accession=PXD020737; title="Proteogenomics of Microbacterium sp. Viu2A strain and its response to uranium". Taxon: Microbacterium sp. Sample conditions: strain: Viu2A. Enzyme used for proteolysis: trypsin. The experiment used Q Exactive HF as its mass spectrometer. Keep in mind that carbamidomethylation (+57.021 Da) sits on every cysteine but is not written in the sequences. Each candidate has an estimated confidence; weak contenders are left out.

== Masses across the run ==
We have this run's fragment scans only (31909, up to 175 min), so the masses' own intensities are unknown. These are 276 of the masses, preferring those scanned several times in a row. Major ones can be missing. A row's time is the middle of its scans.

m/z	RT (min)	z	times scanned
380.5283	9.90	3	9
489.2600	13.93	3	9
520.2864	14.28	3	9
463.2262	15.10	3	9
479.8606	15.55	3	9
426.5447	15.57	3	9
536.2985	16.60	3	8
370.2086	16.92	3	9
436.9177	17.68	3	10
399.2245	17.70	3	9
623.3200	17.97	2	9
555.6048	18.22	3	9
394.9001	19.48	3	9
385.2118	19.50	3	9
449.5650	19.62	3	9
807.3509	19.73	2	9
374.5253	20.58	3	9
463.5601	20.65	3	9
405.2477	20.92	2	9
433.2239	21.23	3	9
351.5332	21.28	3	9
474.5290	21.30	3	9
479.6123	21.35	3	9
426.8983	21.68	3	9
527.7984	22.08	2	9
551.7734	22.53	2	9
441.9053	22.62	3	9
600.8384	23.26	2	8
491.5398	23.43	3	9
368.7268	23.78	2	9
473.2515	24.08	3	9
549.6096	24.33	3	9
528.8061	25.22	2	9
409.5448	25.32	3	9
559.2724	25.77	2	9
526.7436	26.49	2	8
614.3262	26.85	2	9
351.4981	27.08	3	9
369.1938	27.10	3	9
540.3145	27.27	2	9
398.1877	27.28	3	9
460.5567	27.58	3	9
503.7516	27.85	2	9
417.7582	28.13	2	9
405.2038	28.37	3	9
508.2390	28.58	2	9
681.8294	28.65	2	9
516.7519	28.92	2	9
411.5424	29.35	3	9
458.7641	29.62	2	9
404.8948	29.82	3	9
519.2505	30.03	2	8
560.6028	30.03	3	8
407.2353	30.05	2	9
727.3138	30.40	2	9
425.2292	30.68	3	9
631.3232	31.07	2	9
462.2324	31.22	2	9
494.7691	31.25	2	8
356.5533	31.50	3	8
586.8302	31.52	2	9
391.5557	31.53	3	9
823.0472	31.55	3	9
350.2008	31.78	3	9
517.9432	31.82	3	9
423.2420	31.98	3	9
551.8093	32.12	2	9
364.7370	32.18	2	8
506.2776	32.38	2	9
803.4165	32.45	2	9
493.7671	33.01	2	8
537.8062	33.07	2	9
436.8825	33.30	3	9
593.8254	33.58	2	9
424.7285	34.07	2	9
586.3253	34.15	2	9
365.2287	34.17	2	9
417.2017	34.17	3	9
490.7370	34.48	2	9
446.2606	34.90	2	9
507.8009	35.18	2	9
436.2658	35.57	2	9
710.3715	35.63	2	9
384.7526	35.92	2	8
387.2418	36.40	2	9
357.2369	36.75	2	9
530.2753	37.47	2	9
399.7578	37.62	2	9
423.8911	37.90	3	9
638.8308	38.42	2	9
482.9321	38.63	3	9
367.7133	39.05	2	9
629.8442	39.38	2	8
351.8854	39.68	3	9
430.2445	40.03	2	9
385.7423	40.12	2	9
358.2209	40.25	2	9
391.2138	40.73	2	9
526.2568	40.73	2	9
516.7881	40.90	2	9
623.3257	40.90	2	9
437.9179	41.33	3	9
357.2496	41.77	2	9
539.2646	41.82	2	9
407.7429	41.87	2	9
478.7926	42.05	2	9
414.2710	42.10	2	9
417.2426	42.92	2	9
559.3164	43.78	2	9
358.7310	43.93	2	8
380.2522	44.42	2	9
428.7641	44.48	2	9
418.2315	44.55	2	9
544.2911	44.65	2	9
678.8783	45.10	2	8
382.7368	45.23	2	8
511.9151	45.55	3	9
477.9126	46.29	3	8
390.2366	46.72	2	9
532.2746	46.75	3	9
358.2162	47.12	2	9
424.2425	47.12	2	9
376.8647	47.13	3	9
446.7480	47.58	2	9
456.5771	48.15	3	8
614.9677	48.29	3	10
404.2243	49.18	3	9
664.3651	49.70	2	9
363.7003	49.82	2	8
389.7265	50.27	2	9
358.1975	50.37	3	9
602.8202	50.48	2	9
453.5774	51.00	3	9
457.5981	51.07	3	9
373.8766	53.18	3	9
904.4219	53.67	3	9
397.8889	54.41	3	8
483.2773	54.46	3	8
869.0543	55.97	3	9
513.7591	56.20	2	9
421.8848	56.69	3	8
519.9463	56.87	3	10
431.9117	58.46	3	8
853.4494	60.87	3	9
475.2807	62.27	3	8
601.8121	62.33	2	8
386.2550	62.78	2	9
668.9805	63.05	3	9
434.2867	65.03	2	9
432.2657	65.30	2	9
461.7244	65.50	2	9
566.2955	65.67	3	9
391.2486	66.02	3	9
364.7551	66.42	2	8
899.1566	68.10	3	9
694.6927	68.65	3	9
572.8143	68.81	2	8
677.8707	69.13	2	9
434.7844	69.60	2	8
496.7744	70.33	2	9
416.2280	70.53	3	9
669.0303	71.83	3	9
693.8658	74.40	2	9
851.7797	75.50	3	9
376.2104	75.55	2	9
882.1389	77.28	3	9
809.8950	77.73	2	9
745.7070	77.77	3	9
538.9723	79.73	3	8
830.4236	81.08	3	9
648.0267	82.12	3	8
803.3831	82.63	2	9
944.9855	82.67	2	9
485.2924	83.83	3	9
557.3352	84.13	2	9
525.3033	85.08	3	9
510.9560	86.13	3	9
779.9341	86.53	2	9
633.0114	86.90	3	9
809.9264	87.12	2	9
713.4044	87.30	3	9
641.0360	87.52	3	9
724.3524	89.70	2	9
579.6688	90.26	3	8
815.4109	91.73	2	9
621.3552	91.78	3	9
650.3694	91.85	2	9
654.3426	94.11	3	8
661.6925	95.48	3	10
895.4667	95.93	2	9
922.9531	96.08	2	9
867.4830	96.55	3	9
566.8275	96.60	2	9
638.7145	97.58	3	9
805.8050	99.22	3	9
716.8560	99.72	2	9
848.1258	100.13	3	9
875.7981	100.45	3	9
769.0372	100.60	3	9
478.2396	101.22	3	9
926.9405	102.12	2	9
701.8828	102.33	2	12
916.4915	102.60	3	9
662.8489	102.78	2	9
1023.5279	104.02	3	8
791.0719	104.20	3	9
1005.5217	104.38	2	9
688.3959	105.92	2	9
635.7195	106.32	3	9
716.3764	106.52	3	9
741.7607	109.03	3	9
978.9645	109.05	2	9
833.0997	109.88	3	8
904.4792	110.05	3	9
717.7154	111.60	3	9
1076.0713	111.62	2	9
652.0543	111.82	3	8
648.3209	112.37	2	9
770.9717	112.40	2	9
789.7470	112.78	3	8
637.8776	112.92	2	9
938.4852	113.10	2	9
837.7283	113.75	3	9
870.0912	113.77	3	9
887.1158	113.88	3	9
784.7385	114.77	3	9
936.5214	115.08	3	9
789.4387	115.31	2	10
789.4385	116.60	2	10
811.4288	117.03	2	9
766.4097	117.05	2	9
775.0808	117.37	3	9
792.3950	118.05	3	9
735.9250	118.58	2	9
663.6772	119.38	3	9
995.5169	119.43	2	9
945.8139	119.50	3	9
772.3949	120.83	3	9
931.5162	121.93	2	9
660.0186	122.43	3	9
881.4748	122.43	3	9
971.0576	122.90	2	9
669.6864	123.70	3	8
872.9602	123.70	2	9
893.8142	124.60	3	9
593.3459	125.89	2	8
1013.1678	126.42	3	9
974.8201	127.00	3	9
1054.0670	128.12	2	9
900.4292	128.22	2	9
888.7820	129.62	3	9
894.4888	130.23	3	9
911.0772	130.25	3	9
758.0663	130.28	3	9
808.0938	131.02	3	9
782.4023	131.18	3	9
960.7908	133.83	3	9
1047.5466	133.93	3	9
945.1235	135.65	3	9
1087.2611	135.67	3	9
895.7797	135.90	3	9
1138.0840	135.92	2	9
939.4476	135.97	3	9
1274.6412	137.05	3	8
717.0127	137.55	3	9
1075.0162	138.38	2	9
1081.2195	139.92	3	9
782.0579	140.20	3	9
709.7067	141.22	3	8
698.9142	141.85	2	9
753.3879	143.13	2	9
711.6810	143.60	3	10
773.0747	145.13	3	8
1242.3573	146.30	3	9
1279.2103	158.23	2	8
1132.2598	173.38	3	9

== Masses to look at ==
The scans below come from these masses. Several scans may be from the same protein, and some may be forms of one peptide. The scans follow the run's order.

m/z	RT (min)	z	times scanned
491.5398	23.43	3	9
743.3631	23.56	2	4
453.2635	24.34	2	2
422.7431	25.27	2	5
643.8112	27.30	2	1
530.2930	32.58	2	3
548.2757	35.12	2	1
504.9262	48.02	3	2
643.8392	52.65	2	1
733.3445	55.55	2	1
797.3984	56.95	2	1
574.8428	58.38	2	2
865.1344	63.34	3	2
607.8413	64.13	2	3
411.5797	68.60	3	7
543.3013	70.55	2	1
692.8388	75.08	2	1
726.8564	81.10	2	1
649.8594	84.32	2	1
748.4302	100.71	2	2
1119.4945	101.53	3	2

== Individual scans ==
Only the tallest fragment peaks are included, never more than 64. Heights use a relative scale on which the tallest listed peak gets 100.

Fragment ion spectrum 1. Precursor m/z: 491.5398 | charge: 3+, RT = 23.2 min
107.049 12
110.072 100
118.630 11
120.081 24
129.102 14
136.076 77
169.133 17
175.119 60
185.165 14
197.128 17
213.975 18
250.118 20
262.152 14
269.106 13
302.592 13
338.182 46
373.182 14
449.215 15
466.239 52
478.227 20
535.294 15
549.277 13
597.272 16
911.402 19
Candidates:
  NYM[Oxidation]HEGQMQYR [0.99]
Fragment matches: 110.072 immonium H; 136.076 immonium Y; 175.119 y1; 250.118 a2; 338.182 y2; 449.215 y3-17; 466.239 y3; 911.402 y7

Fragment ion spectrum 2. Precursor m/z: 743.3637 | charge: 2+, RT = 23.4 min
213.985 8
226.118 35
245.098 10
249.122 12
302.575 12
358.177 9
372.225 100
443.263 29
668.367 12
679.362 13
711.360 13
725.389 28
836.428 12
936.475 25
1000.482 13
Candidates:
  M[Oxidation]PLQM[Oxidation]QGPQAPQK [0.99]
Fragment matches: 226.118 PQ internal; 245.098 b2; 358.177 b3; 372.225 y3; 443.263 y4; 668.367 y6; 711.360 p-64^2+; 725.389 y7; 836.428 y8-17; 1000.482 y9

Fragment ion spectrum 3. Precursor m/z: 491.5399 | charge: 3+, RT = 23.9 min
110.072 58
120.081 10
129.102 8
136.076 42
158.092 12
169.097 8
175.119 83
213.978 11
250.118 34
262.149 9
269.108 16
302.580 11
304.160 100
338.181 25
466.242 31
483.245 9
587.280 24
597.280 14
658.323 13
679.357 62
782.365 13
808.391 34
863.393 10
Same precursor as scan 1. Recurring here: scan 1's y1, y2 and y3.
Candidates:
  NYM[Oxidation]HEGQMQYR [0.99]
Fragment matches: 110.072 immonium H; 136.076 immonium Y; 158.092 y1-17; 175.119 y1; 250.118 a2; 338.181 y2; 466.242 y3; 597.280 y4; 782.365 y6

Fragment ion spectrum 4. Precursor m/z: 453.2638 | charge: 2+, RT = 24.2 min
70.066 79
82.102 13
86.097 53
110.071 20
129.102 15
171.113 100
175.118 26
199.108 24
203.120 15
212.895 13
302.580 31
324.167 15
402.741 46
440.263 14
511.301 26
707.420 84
Candidates:
  TPPVAAPPR [0.99]
Fragment matches: 70.066 immonium P; 171.113 a2; 175.118 y1; 199.108 b2; 402.741 y8^2+; 440.263 y4; 511.301 y5; 707.420 y7

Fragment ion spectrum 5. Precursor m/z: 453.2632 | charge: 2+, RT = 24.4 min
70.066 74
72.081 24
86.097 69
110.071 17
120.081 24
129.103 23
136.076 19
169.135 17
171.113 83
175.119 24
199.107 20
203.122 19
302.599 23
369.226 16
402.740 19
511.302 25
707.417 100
Same precursor as scan 4 and at about the same time. Recurring here: scan 4's b2, y1, y5, y7 and y8^2+.
Candidates:
  TPPVAAPPR [0.99]
Fragment matches: 70.066 immonium P; 72.081 immonium V; 171.113 a2; 175.119 y1; 199.107 b2; 369.226 y3; 402.740 y8^2+; 511.302 y5; 707.417 y7

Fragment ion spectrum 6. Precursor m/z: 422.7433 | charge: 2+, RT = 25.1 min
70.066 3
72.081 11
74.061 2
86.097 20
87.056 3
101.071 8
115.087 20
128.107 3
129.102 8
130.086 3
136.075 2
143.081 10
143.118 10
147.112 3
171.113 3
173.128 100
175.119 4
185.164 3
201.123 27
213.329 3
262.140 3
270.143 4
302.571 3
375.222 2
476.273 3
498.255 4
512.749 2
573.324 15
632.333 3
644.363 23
Candidates:
  TVAPTLDK [0.99]
Fragment matches: 70.066 immonium P; 72.081 immonium V; 74.061 a1; 86.097 immonium L/I; 129.102 y1-18; 130.086 y1-17; 143.118 VA-28 internal; 147.112 y1; 171.113 VA internal; 173.128 a2; 201.123 b2; 262.140 y2; 270.143 APT internal; 375.222 y3; 476.273 y4; 573.324 y5; 644.363 y6

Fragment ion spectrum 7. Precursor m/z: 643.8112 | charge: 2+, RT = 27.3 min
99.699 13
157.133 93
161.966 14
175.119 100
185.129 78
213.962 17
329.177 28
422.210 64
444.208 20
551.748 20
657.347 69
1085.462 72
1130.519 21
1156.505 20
Candidates:
  LAGSDADYYRR [0.99]
Fragment matches: 157.133 a2; 175.119 y1; 185.129 b2; 329.177 b4; 422.210 y6^2+; 444.208 b5; 551.748 y9^2+; 657.347 y4; 1085.462 y9-17; 1156.505 y10-17

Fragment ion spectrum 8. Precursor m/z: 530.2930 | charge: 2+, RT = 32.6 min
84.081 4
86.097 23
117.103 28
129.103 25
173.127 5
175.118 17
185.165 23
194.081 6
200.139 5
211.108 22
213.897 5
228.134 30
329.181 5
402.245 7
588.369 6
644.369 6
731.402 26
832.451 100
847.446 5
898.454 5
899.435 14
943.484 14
Candidates:
  VQTSLEQVR [0.99]
Fragment matches: 86.097 immonium L/I; 175.118 y1; 200.139 a2; 211.108 b2-17; 228.134 b2; 329.181 b3; 402.245 y3; 644.369 y5; 731.402 y6; 832.451 y7; 943.484 y8-17

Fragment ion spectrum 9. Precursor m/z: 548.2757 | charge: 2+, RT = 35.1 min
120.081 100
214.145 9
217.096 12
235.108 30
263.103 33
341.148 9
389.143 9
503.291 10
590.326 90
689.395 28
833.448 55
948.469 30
Candidates:
  FDGSVSAGTVR [0.99]
Fragment matches: 120.081 immonium F; 235.108 a2; 263.103 b2; 389.143 b4-18; 503.291 y5; 590.326 y6; 689.395 y7; 833.448 y9; 948.469 y10

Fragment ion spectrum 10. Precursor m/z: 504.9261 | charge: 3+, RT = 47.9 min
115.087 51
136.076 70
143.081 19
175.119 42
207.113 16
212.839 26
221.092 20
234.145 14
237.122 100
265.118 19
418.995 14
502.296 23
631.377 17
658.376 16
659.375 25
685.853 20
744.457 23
Candidates:
  AAELREEPDVLDR [0.90]
Fragment matches: 115.087 a2; 143.081 b2; 175.119 y1; 502.296 y4; 685.853 y11^2+

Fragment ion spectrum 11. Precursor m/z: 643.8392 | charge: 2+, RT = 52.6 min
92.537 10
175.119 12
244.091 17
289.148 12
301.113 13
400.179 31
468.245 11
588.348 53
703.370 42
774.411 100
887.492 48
Candidates:
  VGDQIADGIATAR [0.90]
Fragment matches: 175.119 y1; 244.091 DQ internal; 301.113 GDQ internal; 400.179 b4; 588.348 y6; 703.370 y7; 774.411 y8; 887.492 y9

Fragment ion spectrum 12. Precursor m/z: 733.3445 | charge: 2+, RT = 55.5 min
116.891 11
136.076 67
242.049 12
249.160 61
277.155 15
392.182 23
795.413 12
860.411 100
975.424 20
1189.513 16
Candidates:
  YLDVDPDATETAR [0.90]
Fragment matches: 136.076 immonium Y; 249.160 a2; 277.155 b2; 392.182 b3; 860.411 y8

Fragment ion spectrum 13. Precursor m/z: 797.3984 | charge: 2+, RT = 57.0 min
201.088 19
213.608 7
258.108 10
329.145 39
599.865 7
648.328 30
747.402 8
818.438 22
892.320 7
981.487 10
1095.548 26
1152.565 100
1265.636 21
Candidates:
  AEQLGGGYAVSSGIER [0.99]
Fragment matches: 201.088 b2; 258.108 EQ internal; 329.145 b3; 648.328 y6; 747.402 y7; 818.438 y8; 981.487 y9; 1095.548 y11; 1152.565 y12; 1265.636 y13

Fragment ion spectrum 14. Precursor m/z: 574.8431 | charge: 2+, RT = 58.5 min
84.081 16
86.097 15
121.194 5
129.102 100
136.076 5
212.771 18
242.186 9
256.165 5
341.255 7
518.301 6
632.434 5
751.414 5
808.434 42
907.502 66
Candidates:
  IKVGTFTLNR [0.90]
Fragment matches: 84.081 immonium K-17; 86.097 immonium L/I; 242.186 b2; 341.255 b3; 518.301 y9^2+; 751.414 y6; 808.434 y7; 907.502 y8

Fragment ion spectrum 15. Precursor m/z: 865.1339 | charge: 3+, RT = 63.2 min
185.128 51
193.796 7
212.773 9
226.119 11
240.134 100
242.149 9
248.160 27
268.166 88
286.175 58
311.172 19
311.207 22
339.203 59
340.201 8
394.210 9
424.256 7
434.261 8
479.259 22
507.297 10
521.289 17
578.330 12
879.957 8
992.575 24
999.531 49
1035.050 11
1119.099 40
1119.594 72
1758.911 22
Candidates:
  IATAPAAPAAPEATRPDGTVTLSSVTK [0.90]
Fragment matches: 185.128 b2; 240.134 APA internal; 248.160 y2; 268.166 b3-18; 286.175 b3; 311.172 APAA internal; 339.203 b4-18; 434.261 y4; 479.259 PAAPAA internal; 507.297 b6-18; 521.289 y5; 578.330 b7-18; 879.957 y17^2+; 992.575 y10; 999.531 y20^2+; 1035.050 y21^2+; 1119.099 y23^2+; 1119.594 y23^2+ M+1; 1758.911 y17

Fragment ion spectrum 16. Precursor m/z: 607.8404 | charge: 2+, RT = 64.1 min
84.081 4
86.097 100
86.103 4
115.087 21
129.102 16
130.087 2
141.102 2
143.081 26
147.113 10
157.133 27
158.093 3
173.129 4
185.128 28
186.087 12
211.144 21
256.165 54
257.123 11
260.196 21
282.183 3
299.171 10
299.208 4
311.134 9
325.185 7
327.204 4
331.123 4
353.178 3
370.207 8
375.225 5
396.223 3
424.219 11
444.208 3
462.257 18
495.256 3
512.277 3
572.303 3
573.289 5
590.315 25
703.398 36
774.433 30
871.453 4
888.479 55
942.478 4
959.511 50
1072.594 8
Candidates:
  AALANAIQSDLK [0.99]
Fragment matches: 84.081 immonium K-17; 86.097 immonium L/I; 115.087 a2; 129.102 y1-18; 130.087 y1-17; 143.081 b2; 147.113 y1; 157.133 AL-28 internal; 158.093 AN-28 internal; 185.128 AL internal; 186.087 AN internal; 256.165 b3; 257.123 ANA internal; 260.196 y2; 299.171 LAN internal; 299.208 a4; 327.204 b4; 331.123 QSD internal; 370.207 ALAN internal; 375.225 y3; 424.219 b5-17; 444.208 IQSD internal; 462.257 y4; 495.256 b6-17; 512.277 b6; 572.303 y5-18; 573.289 y5-17; 590.315 y5; 703.398 y6; 774.433 y7; 871.453 y8-17; 888.479 y8; 942.478 y9-17; 959.511 y9; 1072.594 y10

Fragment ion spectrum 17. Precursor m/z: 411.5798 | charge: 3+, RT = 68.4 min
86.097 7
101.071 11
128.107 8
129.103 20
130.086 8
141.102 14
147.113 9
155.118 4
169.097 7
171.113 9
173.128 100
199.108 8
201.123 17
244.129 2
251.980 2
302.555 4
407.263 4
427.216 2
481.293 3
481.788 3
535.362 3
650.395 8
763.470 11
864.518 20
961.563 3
Relative to scan 6, the neutral mass is about 388.25 Da heavier. The peaks in common include scan 6's b2 and y1. Moved by the same mass: that scan's y2 to 650.395 (y5 here), y3 to 763.470 (y6 here), y4 to 864.518 (y7 here), y5 to 961.563 (y8 here).
Candidates:
  TVAPTLDKFLK [0.99]
Fragment matches: 86.097 immonium L/I; 129.103 y1-18; 130.086 y1-17; 141.102 AP-28 internal; 147.113 y1; 169.097 AP internal; 171.113 VA internal; 173.128 a2; 199.108 PT internal; 201.123 b2; 244.129 DK internal; 407.263 y3; 427.216 PTLD internal; 481.293 y8^2+; 535.362 y4; 650.395 y5; 763.470 y6; 864.518 y7; 961.563 y8

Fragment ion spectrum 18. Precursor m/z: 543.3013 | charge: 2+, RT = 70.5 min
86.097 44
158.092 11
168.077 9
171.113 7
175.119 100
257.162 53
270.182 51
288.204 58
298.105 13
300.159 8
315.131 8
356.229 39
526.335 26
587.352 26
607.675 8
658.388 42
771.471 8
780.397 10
Candidates:
  QGELAALDLR [0.99]
Fragment matches: 86.097 immonium L/I; 158.092 a2; 168.077 b2-18; 175.119 y1; 288.204 y2; 298.105 b3-17; 315.131 b3; 587.352 y5; 658.388 y6; 771.471 y7; 780.397 b8-18

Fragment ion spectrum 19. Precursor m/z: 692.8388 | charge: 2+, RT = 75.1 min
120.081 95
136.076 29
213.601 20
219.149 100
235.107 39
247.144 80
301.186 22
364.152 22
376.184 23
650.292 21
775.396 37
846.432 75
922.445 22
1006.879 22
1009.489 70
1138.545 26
Candidates:
  VFEYASDLGEVR [0.90]
Fragment matches: 120.081 immonium F; 136.076 immonium Y; 219.149 a2; 235.107 YA internal; 247.144 b2; 364.152 EYA internal; 376.184 b3; 775.396 y7; 846.432 y8; 1009.489 y9; 1138.545 y10

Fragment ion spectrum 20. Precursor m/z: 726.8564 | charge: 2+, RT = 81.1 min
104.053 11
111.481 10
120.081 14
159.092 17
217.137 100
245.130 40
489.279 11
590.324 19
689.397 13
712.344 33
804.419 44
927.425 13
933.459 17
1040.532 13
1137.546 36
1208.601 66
Candidates:
  MIAGFEDVTGGSIR [0.90]
Fragment matches: 104.053 immonium M; 120.081 immonium F; 217.137 a2; 245.130 b2; 489.279 y5; 590.324 y6; 689.397 y7; 804.419 y8; 933.459 y9; 1137.546 y11; 1208.601 y12

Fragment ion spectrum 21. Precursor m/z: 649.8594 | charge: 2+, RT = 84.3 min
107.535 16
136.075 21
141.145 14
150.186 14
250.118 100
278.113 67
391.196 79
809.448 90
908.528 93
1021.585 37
Candidates:
  NYIVSIAYVTR [0.90]
Fragment matches: 136.075 immonium Y; 250.118 a2; 278.113 b2; 391.196 b3; 809.448 y7

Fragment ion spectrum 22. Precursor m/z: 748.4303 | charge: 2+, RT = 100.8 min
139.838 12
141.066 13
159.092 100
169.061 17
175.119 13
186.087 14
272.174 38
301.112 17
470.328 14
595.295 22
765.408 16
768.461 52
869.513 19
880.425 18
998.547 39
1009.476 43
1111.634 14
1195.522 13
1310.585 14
Candidates:
  VVWLETPSNPLLK [0.90]
Fragment matches: 159.092 immonium W; 470.328 y4; 768.461 y7; 869.513 y8; 998.547 y9; 1111.634 y10
Likely co-fragmented peptide: GQDWEDAVAYWR/2 at m/z 748.33, with 175.119 y1; 186.087 b2; 301.112 b3; 595.295 y4; 765.408 y6; 880.425 y7; 1009.476 y8; 1310.585 y10

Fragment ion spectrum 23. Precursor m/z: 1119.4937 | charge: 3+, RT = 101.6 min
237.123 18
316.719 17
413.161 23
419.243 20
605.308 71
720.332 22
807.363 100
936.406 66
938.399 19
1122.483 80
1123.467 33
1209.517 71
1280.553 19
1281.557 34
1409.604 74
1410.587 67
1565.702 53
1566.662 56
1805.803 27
Candidates:
  TYTPNSYGAAGGPEADPAAGVEASWESDGELMR [0.90]
Fragment matches: 237.123 a2; 419.243 y3; 605.308 y5; 720.332 y6; 807.363 y7; 936.406 y8; 938.399 b9-17; 1122.483 y9; 1123.467 b12-17; 1209.517 y10; 1280.553 y11; 1409.604 y12; 1565.702 y14

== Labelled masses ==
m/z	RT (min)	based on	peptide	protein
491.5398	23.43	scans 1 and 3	NYM[Oxidation]HEGQMQYR	Catalase (A0ACD4B5A3)
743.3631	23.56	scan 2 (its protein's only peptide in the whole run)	M[Oxidation]PLQM[Oxidation]QGPQAPQK	Cytochrome bc1 complex cytochrome c subunit (A0AAJ5VDQ2) (rests on one peptide)
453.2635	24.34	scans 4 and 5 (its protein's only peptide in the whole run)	TPPVAAPPR	ABC transporter permease (A0ACD4B6P9) (rests on one peptide)
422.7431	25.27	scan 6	TVAPTLDK	rpsF
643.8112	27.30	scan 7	LAGSDADYYRR	Catalase (A0ACD4B5A3)
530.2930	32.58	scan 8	VQTSLEQVR	ABC transporter ATP-binding protein (A0AAD3X309)
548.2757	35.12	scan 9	FDGSVSAGTVR	DUF917 domain-containing protein (A0A4Y4B5V3)
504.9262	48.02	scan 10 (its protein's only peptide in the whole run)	AAELREEPDVLDR	nudC (rests on one peptide)
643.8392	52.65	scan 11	VGDQIADGIATAR	ABC transporter ATP-binding protein (A0AAD3X0B7)
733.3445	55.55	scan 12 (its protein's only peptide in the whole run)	YLDVDPDATETAR	Trimethylamine monooxygenase (A0AAJ5VBF2) (rests on one peptide)
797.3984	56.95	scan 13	AEQLGGGYAVSSGIER	glgA
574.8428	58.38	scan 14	IKVGTFTLNR	Catalase (A0ACD4B5A3)
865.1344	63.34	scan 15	IATAPAAPAAPEATRPDGTVTLSSVTK	ABC transporter ATP-binding protein (A0AAD3X309)
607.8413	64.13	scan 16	AALANAIQSDLK	ABC transporter substrate-binding protein (A0ACD4BA90)
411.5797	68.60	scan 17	TVAPTLDKFLK	rpsF
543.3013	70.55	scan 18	QGELAALDLR	Pyridoxal phosphate homeostasis protein (A0A4Y4B3K5)
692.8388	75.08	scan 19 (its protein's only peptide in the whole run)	VFEYASDLGEVR	trmD (rests on one peptide)
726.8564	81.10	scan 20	MIAGFEDVTGGSIR	ABC transporter ATP-binding protein (A0AAD3X309)
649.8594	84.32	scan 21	NYIVSIAYVTR	Hypothetical MoxR-like ATPase (A0A4Y4B2X2)
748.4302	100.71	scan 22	VVWLETPSNPLLK	Cystathionine gamma-synthase (A0AAD3X3A2)
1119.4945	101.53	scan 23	TYTPNSYGAAGGPEADPAAGVEASWESDGELMR	Catalase (A0ACD4B5A3)

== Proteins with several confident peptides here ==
- Scans 1, 3, 7, 14 and 23: 4 peptides of Catalase (NMQ05_17620, A0ACD4B5A3, Microbacterium maritypicum). These scans cover residues 231-241, 289-298, 363-373 and 381-413 of its 483 residues.
- Scans 6 and 17: 2 peptides of 30S ribosomal protein S6 (rpsF, A0ACD4B662, Microbacterium maritypicum). These scans cover residues 19-29 of its 122 residues.
- Scans 8, 15 and 20: 3 peptides of ABC transporter ATP-binding protein (F6W70_02280, A0AAD3X309, Microbacterium maritypicum). These scans cover residues 2-28, 65-78 and 131-139 of its 355 residues.